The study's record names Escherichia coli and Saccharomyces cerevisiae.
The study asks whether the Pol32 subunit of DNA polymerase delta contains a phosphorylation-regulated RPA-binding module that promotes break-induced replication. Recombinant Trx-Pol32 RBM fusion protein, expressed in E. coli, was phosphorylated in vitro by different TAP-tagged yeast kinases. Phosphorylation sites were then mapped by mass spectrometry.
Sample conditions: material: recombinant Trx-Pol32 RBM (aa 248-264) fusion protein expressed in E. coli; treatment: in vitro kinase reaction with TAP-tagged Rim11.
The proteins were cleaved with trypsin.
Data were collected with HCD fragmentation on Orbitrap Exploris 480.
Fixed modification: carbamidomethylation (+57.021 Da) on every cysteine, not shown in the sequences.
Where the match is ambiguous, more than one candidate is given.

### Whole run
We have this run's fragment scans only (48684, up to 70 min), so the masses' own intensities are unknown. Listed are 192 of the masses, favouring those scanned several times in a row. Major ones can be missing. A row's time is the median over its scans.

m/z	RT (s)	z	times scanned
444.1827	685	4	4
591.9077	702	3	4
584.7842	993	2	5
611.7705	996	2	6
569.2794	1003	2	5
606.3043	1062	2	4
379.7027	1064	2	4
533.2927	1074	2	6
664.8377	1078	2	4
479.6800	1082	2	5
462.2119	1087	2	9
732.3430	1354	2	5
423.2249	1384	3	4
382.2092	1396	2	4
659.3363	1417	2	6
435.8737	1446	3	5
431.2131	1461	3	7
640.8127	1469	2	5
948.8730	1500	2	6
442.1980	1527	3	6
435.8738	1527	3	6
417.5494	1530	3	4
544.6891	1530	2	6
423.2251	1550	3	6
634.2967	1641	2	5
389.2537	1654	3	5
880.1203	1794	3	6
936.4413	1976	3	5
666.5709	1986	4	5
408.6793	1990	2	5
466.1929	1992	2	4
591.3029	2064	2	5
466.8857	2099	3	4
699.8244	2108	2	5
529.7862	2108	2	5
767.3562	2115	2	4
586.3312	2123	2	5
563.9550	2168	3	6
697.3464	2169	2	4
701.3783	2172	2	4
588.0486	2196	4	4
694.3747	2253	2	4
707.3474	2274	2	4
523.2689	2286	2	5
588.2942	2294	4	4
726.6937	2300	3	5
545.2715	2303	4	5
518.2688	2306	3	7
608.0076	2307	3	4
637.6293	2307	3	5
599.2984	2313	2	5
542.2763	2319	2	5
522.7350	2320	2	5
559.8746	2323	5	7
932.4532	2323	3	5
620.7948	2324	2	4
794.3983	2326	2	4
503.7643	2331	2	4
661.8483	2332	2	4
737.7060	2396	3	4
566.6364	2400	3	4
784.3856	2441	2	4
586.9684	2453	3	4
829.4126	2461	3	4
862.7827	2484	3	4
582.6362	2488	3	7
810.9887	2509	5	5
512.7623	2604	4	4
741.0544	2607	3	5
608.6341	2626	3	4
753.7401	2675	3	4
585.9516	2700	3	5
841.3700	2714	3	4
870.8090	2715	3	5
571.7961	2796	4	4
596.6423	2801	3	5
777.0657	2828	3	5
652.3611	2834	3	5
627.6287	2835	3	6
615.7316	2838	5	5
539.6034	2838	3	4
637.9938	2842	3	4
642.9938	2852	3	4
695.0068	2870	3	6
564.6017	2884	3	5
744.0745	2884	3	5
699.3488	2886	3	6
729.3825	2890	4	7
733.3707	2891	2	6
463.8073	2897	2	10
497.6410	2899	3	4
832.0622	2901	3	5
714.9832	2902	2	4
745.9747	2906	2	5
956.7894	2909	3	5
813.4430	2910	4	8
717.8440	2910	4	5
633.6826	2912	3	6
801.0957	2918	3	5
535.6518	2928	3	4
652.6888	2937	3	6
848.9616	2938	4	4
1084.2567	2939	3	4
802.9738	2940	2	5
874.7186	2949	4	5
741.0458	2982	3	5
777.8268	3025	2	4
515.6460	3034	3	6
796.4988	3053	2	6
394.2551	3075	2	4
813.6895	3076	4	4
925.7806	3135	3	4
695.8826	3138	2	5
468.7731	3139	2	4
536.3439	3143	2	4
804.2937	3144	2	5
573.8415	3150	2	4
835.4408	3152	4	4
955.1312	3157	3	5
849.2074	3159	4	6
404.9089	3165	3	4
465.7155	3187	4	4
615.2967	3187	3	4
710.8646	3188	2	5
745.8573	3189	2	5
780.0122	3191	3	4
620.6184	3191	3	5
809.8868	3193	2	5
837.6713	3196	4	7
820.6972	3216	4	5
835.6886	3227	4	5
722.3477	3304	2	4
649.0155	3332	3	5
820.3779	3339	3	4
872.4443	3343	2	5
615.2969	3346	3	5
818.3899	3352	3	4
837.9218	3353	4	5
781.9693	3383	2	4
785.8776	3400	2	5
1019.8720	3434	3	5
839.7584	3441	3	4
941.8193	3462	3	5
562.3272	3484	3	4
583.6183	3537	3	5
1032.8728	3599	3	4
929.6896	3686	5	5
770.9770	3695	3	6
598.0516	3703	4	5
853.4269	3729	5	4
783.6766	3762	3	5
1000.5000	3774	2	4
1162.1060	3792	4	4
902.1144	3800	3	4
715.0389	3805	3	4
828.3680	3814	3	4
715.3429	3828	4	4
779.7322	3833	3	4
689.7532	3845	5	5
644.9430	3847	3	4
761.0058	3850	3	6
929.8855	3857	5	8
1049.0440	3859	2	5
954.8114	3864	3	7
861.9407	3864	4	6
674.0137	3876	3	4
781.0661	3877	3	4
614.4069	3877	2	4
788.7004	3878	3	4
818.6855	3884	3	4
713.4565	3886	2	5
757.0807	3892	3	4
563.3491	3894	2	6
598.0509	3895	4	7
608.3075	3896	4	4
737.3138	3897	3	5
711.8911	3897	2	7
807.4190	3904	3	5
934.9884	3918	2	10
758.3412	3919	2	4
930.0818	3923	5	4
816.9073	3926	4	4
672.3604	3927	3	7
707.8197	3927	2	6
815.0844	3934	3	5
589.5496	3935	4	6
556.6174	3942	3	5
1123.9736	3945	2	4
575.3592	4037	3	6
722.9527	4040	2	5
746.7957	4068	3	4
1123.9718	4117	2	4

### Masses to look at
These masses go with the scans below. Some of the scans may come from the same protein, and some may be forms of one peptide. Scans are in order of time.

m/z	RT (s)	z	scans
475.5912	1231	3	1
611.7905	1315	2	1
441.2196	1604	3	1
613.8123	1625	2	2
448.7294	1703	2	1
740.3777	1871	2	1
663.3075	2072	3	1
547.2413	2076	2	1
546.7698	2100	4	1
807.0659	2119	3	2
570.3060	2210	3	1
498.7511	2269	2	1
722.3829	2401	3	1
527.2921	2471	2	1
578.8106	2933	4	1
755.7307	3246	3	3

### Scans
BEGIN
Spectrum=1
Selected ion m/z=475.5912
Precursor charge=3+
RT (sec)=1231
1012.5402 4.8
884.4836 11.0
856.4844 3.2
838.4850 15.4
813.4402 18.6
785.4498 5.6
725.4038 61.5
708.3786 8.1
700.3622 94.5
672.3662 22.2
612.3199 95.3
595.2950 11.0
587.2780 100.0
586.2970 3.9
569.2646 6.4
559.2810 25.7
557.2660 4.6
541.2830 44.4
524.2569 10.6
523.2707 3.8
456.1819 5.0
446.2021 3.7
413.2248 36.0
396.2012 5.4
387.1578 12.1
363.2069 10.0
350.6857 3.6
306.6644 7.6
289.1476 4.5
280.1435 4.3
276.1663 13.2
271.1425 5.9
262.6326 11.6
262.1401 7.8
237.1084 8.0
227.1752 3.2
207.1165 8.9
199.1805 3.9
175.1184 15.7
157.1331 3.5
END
Peak assignments: 587.28 [b5] | 612.32 [y5] | 700.36 [b6] | 725.40 [y6] | 541.28 [y4] | 413.22 [y3] | 559.28 [a5] | 672.37 [a6] | 813.44 [b7] | 175.12 [y1] | 838.49 [y7] | 276.17 [y2] | 387.16 [b3] | 262.63 [y4-NH3++] | 595.30 [y5-NH3] | 884.48 [b8] | 524.26 [y4-NH3] | 363.21 [y6++] | 207.12 [y3++] | 708.38 [y6-NH3] | 262.14 [y4-H2O++] | 306.66 [y5++] | 569.26 [b5-H2O] | 271.14 [y4++] | 785.45 [a7] | 396.20 [y3-NH3] | 456.18 [b4-H2O] | 1012.54 [b9] | 199.18 [internal-IL-CO] | 523.27 [y4-H2O] | 350.69 [b6++] | 856.48 [a8] | 227.18 [internal-IL]
Sequences that fit:
* RDDSILLAQHTR 99%
Protein: NAD-capped RNA hydrolase NudC (nudC, P32664)

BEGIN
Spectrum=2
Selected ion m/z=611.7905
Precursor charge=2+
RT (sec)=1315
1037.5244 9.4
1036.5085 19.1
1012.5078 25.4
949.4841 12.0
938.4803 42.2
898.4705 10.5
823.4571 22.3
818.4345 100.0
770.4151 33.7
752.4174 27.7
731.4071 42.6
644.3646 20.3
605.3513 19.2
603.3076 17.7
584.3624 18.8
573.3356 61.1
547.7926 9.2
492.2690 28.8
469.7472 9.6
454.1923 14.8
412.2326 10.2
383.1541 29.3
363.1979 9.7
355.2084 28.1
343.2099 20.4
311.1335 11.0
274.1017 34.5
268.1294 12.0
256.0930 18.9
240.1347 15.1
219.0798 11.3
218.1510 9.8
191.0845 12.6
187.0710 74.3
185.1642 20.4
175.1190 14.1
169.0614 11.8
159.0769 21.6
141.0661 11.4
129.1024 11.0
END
Peak assignments: 818.43 [y8] | 187.07 [b2] | 573.34 [y5] | 731.41 [y7] | 274.10 [b3] | 159.08 [a2] | 644.36 [y6] | 1036.51 [y10] | 256.09 [b3-H2O] | 175.12 [y1] | 191.08 [internal-SM-CO] | 949.48 [y9] | 169.06 [b2-H2O] | 219.08 [internal-SM] | 363.20 [y3]
Sequences that fit:
* GESMSSAPLSTR 99%
Protein: Flagellar protein FlhE (flhE, P76297)

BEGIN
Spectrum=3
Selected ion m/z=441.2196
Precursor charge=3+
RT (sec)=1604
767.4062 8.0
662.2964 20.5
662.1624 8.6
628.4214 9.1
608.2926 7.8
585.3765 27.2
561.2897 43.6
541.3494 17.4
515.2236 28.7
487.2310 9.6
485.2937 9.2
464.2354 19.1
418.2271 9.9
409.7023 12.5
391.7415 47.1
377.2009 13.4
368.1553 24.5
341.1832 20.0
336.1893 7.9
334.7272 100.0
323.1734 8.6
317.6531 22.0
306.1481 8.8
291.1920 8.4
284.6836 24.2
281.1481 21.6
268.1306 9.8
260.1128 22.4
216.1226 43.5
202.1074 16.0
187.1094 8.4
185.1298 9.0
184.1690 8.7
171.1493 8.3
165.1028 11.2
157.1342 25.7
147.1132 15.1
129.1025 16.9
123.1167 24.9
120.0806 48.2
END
Peak assignments: 120.08 [immonium F] | 561.29 [y5] | 515.22 [b4] | 368.16 [b3] | 281.15 [y5++] | 662.30 [b5] | 464.24 [y4] | 129.10 [y1-H2O] | 147.11 [y1] | 377.20 [y3] | 487.23 [a4]
Sequences that fit:
* TEHFFVPSTEK 99%
Protein: 23S rRNA 5-hydroxycytidine C2501 synthase (rlhA, P76104)

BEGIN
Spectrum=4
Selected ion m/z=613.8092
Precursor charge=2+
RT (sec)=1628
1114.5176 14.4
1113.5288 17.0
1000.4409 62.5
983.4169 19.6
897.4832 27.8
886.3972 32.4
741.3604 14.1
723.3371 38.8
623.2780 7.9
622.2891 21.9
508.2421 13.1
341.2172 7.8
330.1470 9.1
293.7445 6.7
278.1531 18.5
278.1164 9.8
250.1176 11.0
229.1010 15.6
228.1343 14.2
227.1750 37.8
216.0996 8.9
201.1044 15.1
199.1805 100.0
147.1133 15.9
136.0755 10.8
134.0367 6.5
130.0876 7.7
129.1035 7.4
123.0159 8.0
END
Peak assignments: 199.18 [a2] | 1000.44 [y8] | 723.34 [y6] | 227.18 [b2] | 886.40 [y7] | 622.29 [y5] | 983.42 [y8-NH3] | 278.15 [y2] | 1113.53 [y9] | 147.11 [y1] | 228.13 [internal-LN] | 508.24 [y4] | 136.08 [immonium Y] | 216.10 [internal-TN] | 341.22 [b3] | 130.09 [y1-NH3] | 129.10 [y1-H2O]
Sequences that fit:
* ILNYTNTEMK 99%
Protein: Uncharacterized lipoprotein YdcL (ydcL, P64452)

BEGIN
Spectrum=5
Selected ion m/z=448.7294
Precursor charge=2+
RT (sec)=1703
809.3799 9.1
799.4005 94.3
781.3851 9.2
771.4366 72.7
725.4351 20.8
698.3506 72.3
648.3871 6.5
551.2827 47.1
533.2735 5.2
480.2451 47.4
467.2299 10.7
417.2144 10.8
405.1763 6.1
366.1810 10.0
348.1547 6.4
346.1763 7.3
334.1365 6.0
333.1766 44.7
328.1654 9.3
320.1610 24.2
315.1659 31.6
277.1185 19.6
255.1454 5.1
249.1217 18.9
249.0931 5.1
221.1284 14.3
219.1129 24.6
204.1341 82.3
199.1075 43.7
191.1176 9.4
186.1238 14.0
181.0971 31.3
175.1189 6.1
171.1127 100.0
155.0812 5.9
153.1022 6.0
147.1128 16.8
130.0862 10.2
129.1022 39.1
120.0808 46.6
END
Peak assignments: 171.11 [a2] | 799.40 [y7] | 204.13 [y2] | 698.35 [y6] | 480.25 [y4] | 551.28 [y5] | 120.08 [immonium F] | 333.18 [y3] | 199.11 [b2] | 129.10 [y1-H2O] | 315.17 [y3-H2O] | 181.10 [b2-H2O] | 219.11 [internal-FA] | 320.16 [internal-TFA] | 277.12 [internal-FE] | 249.12 [internal-TF] | 147.11 [y1] | 221.13 [internal-TF-CO] | 186.12 [y2-H2O] | 417.21 [b4] | 467.23 [internal-TFAF] | 130.09 [y1-NH3] | 366.18 [internal-FAF] | 191.12 [internal-FA-CO] | 328.17 [b3-H2O] | 781.39 [y7-H2O] | 346.18 [b3] | 348.15 [internal-AFE] | 405.18 [internal-AFEG] | 533.27 [y5-H2O]
Sequences that fit:
* PTFAFEGK 99%
Protein: Ribonuclease E (rne, P21513)

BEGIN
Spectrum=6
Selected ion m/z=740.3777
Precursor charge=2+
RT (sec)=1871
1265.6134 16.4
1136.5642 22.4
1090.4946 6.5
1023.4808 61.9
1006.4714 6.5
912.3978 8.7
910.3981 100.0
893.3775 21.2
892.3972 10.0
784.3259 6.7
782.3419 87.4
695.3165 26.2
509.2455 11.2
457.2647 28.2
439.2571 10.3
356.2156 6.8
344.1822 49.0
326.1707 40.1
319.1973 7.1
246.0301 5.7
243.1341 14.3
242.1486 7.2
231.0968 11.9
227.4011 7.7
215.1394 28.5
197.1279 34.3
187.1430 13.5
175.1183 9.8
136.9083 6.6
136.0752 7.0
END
Peak assignments: 910.40 [y8] | 782.34 [y7] | 1023.48 [y9] | 344.18 [b3] | 326.17 [b3-H2O] | 197.13 [b2-H2O] | 215.14 [b2] | 457.26 [b4] | 695.32 [y6] | 1136.56 [y10] | 893.38 [y8-NH3] | 1265.61 [y11] | 243.13 [internal-EL] | 187.14 [a2] | 231.10 [internal-TE] | 509.25 [y4] | 439.26 [b4-H2O] | 892.40 [y8-H2O] | 175.12 [y1] | 242.15 [internal-LQ] | 136.08 [immonium Y] | 356.22 [internal-ELL] | 1006.47 [y9-NH3]
Sequences that fit:
* LTELLQSGEGNYR 99%
Protein: HTH-type transcriptional repressor NemR (nemR, P67430)

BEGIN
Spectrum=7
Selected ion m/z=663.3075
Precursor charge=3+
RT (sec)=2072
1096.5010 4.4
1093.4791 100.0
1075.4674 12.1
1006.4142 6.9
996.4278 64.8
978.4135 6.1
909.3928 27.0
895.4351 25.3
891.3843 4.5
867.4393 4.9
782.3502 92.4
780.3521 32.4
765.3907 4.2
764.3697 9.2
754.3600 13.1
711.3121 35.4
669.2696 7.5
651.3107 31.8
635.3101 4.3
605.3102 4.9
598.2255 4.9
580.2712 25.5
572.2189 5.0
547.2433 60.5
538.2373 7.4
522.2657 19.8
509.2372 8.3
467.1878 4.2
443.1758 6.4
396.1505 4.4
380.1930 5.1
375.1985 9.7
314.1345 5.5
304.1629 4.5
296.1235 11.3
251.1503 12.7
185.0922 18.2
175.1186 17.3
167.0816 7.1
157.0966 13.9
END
Peak assignments: 1093.48 [y9] | 782.35 [b7] | 996.43 [y8] | 547.24 [y9++] | 711.31 [b6] | 780.35 [y6] | 651.31 [y5] | 909.39 [y7] | 580.27 [b5] | 895.44 [b8] | 522.27 [y4] | 185.09 [internal-PS] | 175.12 [y1] | 157.10 [internal-PS-CO] | 754.36 [a7] | 251.15 [b2] | 1075.47 [y9-H2O] | 296.12 [internal-PSE-H2O] | 375.20 [y3] | 509.24 [b4] | 538.24 [y9-H2O++] | 167.08 [internal-PS-H2O] | 443.18 [internal-PSEE] | 978.41 [y8-H2O] | 314.13 [internal-PSE] | 380.19 [b3] | 572.22 [internal-PSEEE] | 867.44 [a8] | 891.38 [y7-H2O] | 304.16 [y2] | 396.15 [internal-HEE] | 467.19 [internal-HEEA]
Sequences that fit:
* LHEEAMALPSEEEFAER 99%
Protein: Ribonuclease E (rne, P21513)

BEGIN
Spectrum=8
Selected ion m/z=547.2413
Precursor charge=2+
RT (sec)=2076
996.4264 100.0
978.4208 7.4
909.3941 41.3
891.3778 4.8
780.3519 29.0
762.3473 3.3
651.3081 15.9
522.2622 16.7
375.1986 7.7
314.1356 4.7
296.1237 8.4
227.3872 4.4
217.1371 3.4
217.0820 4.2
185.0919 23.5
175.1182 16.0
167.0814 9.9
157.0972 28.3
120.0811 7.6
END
Against scan 7, the neutral mass is about 894.43 Da lighter. Shared peaks include that scan's y1, y3, y4, y5, y6, y7 and y8.
Peak assignments: 996.43 [y8] | 909.39 [y7] | 780.35 [y6] | 157.10 [a2] | 185.09 [b2] | 522.26 [y4] | 175.12 [y1] | 651.31 [y5] | 167.08 [b2-H2O] | 296.12 [b3-H2O] | 375.20 [y3] | 120.08 [immonium F] | 978.42 [y8-H2O] | 891.38 [y7-H2O] | 314.14 [b3] | 217.08 [internal-SE] | 762.35 [y6-H2O]
Sequences that fit:
* PSEEEFAER 99%
Protein: Ribonuclease E (rne, P21513)

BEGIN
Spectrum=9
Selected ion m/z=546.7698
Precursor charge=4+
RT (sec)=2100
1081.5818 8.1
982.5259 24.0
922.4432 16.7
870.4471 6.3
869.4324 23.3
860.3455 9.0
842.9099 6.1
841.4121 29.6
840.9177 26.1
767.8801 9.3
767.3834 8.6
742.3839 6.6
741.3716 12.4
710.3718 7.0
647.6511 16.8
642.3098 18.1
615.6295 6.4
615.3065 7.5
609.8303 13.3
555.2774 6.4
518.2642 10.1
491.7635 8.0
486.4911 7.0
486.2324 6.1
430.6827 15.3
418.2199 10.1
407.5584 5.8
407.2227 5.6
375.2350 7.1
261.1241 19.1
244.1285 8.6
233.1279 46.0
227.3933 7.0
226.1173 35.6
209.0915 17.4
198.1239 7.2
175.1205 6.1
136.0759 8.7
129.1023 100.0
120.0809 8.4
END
Peak assignments: 233.13 [internal-PY-CO] | 226.12 [b2-H2O] | 841.41 [y14++ M+1] | 840.92 [y14++] | 982.53 [y8] | 869.43 [y7] | 261.12 [internal-PY] | 642.31 [y5] | 647.65 [y16+++] | 922.44 [y15++] | 609.83 [y10++] | 741.37 [y6] | 418.22 [y3] | 767.88 [y13++ M+1] | 136.08 [immonium Y] | 244.13 [b2] | 767.38 [y13++] | 120.08 [immonium F] | 1081.58 [y9] | 491.76 [y8++] | 615.31 [y15+++] | 555.28 [y4] | 486.23 [b4-H2O] | 175.12 [y1]
Sequences that fit:
* DKPYFDAEHVIQVSHGWR 99%
Protein: Glycerol-1-phosphate phosphohydrolase 2 (GPP2, P40106, Saccharomyces cerevisiae)

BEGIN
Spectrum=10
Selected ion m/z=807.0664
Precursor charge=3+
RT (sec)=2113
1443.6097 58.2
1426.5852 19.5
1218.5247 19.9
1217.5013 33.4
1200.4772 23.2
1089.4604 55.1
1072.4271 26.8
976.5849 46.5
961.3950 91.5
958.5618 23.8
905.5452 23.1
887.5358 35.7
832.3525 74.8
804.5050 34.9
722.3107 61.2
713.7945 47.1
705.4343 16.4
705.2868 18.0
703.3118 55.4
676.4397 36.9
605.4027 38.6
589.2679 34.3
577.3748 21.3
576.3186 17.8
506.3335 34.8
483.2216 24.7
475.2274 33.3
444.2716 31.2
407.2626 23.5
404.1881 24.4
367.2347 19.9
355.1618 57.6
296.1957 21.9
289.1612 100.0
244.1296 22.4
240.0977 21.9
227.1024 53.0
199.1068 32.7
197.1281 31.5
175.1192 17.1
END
Peak assignments: 289.16 [y2] | 961.40 [y8] | 832.35 [y7] | 722.31 [y12++] | 1443.61 [y12] | 355.16 [internal-PEQ] | 703.31 [y6] | 1089.46 [y9] | 227.10 [internal-PE] | 713.79 [y12-NH3++] | 976.58 [b10] | 605.40 [b6] | 676.44 [b7] | 887.54 [b9-H2O] | 804.51 [b8] | 506.33 [b5] | 589.27 [y5] | 1217.50 [y10] | 475.23 [y4] | 199.11 [internal-PE-CO] | 197.13 [b2] | 1072.43 [y9-NH3] | 483.22 [internal-PEQQ] | 404.19 [y3] | 958.56 [b10-H2O] | 407.26 [b4] | 1200.48 [y10-NH3] | 905.55 [b9] | 296.20 [internal-PVV] | 577.37 [internal-PLPVVA] | 367.23 [internal-PVVA] | 1426.59 [y12-NH3] | 175.12 [y1]
Sequences that fit:
* VPLPVVAQTAPEQQEENNADNR 99%
Protein: Ribonuclease E (rne, P21513)

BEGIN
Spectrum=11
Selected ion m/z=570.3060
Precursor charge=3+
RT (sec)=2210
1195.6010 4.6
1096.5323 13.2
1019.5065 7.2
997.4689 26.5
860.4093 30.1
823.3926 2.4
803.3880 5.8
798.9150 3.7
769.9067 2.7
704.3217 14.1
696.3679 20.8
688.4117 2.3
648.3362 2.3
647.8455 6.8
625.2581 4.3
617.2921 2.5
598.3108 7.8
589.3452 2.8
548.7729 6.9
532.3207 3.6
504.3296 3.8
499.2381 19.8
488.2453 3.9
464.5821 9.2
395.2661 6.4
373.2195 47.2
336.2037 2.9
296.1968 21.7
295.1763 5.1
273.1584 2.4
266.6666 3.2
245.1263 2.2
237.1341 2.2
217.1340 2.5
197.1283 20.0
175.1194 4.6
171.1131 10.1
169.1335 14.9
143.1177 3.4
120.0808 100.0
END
Peak assignments: 120.08 [immonium F] | 373.22 [y3] | 860.41 [y8] | 997.47 [y9] | 296.20 [internal-PVV] | 696.37 [y13++] | 197.13 [internal-PV] | 499.24 [y9++] | 169.13 [internal-PV-CO] | 704.32 [y6] | 1096.53 [y10] | 171.11 [b2] | 464.58 [y13+++] | 598.31 [y11++] | 548.77 [y10++] | 647.85 [y12++] | 395.27 [internal-PVVV] | 803.39 [y7] | 1195.60 [y11] | 175.12 [y1] | 488.25 [y4] | 532.32 [internal-PVVVH] | 143.12 [a2] | 336.20 [internal-VVH] | 589.35 [internal-PVVVHG] | 769.91 [y14++] | 617.29 [y5] | 217.13 [internal-FP-CO] | 237.13 [internal-VH] | 245.13 [internal-FP]
Sequences that fit:
* LGFPVVVHGVSEDPTR 99%
Protein: Uncharacterized protein YbiB (ybiB, P30177)

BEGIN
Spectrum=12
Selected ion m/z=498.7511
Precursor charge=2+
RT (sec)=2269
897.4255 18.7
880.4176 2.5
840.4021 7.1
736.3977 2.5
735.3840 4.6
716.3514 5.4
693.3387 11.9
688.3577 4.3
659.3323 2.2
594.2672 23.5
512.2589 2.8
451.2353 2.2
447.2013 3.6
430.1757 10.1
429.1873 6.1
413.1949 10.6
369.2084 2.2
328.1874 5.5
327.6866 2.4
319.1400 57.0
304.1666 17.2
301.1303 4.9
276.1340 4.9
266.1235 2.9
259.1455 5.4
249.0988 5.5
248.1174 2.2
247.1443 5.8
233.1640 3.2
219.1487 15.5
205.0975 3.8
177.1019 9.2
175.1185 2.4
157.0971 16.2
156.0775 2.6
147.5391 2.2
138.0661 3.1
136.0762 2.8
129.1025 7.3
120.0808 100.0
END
Peak assignments: 120.08 [immonium F] | 319.14 [y2] | 594.27 [y4] | 897.43 [y7] | 304.17 [b3] | 157.10 [b2] | 219.15 [internal-FV-CO] | 693.34 [y5] | 413.19 [internal-FQH] | 430.18 [y3-NH3] | 177.10 [internal-GF-CO] | 129.10 [a2] | 840.40 [y6] | 429.19 [y3-H2O] | 247.14 [internal-FV] | 276.13 [internal-FQ] | 301.13 [y2-H2O] | 205.10 [internal-GF] | 447.20 [y3] | 266.12 [internal-QH] | 512.26 [internal-VFQH] | 136.08 [immonium Y] | 451.24 [internal-GFVF]
Sequences that fit:
* VGFVFQHY 99%
Protein: Sulfate/thiosulfate import ATP-binding protein CysA (cysA, Q8XBJ8)

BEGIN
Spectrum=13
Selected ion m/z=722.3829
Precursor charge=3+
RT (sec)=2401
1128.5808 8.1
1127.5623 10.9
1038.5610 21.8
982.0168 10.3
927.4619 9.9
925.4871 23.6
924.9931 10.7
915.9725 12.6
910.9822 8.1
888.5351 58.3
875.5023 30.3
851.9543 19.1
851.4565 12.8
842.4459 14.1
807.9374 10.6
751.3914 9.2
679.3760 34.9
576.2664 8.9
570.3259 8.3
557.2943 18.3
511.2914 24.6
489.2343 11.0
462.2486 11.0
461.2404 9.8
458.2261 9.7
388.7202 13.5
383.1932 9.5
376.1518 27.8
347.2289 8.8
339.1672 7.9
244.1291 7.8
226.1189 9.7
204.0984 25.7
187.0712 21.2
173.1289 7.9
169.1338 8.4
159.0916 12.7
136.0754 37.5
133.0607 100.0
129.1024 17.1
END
Peak assignments: 133.06 [y1] | 136.08 [immonium Y] | 679.38 [b7] | 875.50 [b9] | 204.10 [y2] | 511.29 [b5] | 925.49 [b17++ M+1] | 1038.56 [b10] | 187.07 [y2-NH3] | 851.95 [b16++ M+1] | 842.45 [b16-H2O++] | 388.72 [b8++] | 851.46 [b16++] | 915.97 [b17-H2O++] | 924.99 [b17++] | 807.94 [b15++] | 226.12 [internal-PQ] | 383.19 [internal-PVAD] | 751.39 [b14++]
Sequences that fit:
* KPVADPAPVYPQTHLSFLAN 99%
Protein: 23S rRNA 5-hydroxycytidine C2501 synthase (rlhA, P76104)

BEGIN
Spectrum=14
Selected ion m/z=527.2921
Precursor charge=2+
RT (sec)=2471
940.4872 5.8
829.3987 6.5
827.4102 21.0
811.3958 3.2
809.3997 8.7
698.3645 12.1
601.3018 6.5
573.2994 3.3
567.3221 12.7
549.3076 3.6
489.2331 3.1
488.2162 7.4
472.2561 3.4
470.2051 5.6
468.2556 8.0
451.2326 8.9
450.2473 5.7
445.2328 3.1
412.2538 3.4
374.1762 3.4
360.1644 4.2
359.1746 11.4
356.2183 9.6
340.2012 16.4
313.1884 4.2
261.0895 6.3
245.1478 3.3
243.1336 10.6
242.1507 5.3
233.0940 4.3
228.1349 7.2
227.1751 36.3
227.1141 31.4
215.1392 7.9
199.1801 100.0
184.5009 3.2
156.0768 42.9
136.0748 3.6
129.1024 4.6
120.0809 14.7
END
Peak assignments: 199.18 [a2] | 156.08 [y1] | 227.18 [b2] | 227.11 [y2] | 827.41 [y7] | 340.20 [y3] | 567.32 [y5] | 698.36 [y6] | 359.17 [internal-MVQ] | 243.13 [internal-LE] | 356.22 [b3] | 451.23 [y4-NH3] | 809.40 [y7-H2O] | 468.26 [y4] | 215.14 [internal-LE-CO] | 488.22 [internal-EMVQ] | 228.13 [internal-VQ] | 261.09 [internal-EM] | 940.49 [y8] | 450.25 [y4-H2O] | 242.15 [internal-QL] | 233.09 [internal-EM-CO] | 313.19 [internal-QLA] | 412.25 [internal-VQLA] | 472.26 [internal-MVQL] | 374.18 [internal-LEM]
Sequences that fit:
* LLEMVQLAH 99%
Protein: Sulfate/thiosulfate import ATP-binding protein CysA (cysA, Q8XBJ8)

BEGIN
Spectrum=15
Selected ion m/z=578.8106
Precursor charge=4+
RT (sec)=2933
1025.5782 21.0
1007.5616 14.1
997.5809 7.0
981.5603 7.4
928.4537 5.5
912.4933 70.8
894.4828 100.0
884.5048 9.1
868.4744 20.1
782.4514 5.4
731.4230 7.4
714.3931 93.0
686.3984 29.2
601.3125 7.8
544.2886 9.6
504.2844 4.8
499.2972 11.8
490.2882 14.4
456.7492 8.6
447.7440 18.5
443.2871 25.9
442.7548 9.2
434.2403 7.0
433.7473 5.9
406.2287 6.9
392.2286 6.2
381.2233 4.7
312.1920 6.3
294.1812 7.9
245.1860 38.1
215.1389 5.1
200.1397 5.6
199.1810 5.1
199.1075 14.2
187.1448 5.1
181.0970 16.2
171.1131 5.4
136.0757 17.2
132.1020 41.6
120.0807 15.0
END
Peak assignments: none
Sequences that fit: no peptide assigned

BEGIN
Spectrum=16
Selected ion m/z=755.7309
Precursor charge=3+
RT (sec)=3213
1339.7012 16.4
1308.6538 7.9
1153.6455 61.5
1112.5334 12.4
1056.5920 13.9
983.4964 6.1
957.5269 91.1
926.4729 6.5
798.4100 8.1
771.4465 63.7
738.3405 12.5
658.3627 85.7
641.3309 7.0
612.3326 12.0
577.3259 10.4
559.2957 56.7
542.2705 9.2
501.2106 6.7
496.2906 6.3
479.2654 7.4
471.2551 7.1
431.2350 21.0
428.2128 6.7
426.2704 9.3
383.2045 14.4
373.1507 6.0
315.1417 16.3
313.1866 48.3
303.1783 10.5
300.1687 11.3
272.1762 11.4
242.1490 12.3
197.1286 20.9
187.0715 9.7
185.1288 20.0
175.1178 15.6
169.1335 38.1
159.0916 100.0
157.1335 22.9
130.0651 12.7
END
Peak assignments: 159.09 [immonium W] | 957.53 [y7] | 658.36 [y5] | 771.45 [y6] | 1153.65 [y9] | 559.30 [y4] | 313.19 [b3] | 169.13 [internal-PV-CO] | 157.13 [a2] | 431.24 [y3] | 197.13 [internal-PV] | 185.13 [b2] | 1339.70 [y11] | 315.14 [internal-WQ] | 175.12 [y1] | 383.20 [internal-PVW] | 1056.59 [y8] | 1112.53 [b10] | 242.15 [internal-LQ] | 612.33 [b6] | 272.18 [internal-WL-CO] | 300.17 [internal-WL] | 303.18 [y2] | 577.33 [y9++] | 187.07 [internal-GE] | 426.27 [b4] | 542.27 [y4-NH3] | 798.41 [b7] | 1308.65 [b12] | 479.27 [y7++] | 641.33 [y5-NH3] | 428.21 [internal-QIGE] | 501.21 [internal-GEWQ] | 926.47 [b8] | 496.29 [internal-PVWL] | 983.50 [b9] | 373.15 [internal-GEW]
Sequences that fit:
* ALQIGEWQGEPVWLVQQQR 99%
Protein: NAD-capped RNA hydrolase NudC (nudC, P32664)

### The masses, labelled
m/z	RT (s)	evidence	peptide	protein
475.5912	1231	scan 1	RDDSILLAQHTR	nudC
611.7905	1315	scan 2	GESMSSAPLSTR	flhE
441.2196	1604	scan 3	TEHFFVPSTEK	rlhA
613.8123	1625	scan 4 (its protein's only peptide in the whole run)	ILNYTNTEMK	ydcL (rests on one peptide)
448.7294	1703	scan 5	PTFAFEGK	rne
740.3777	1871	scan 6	LTELLQSGEGNYR	nemR
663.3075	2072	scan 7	LHEEAMALPSEEEFAER	rne
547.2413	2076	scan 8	PSEEEFAER	rne
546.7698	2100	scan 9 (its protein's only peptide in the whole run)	DKPYFDAEHVIQVSHGWR	GPP2 (rests on one peptide)
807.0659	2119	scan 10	VPLPVVAQTAPEQQEENNADNR	rne
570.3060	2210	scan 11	LGFPVVVHGVSEDPTR	ybiB
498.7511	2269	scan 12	VGFVFQHY	cysA
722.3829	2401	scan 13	KPVADPAPVYPQTHLSFLAN	rlhA
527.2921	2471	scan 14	LLEMVQLAH	cysA
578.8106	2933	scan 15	not assigned	-
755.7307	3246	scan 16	ALQIGEWQGEPVWLVQQQR	nudC

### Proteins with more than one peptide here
- Scans 1 and 16: 2 peptides of NAD-capped RNA hydrolase NudC (nudC, P32664). These scans cover residues 43-61 and 137-148 of its 257 residues.
- Scans 3 and 13: 2 peptides of 23S rRNA 5-hydroxycytidine C2501 synthase (rlhA, P76104). These scans cover residues 280-290 and 514-533 of its 653 residues.
- Scans 5, 7, 8 and 10: 4 peptides of Ribonuclease E (rne, P21513). These scans cover residues 505-521, 768-789 and 1031-1038 of its 1061 residues.
- Scans 12 and 14: 2 peptides of Sulfate/thiosulfate import ATP-binding protein CysA (cysA, Q8XBJ8). These scans cover residues 76-83 and 120-128 of its 365 residues.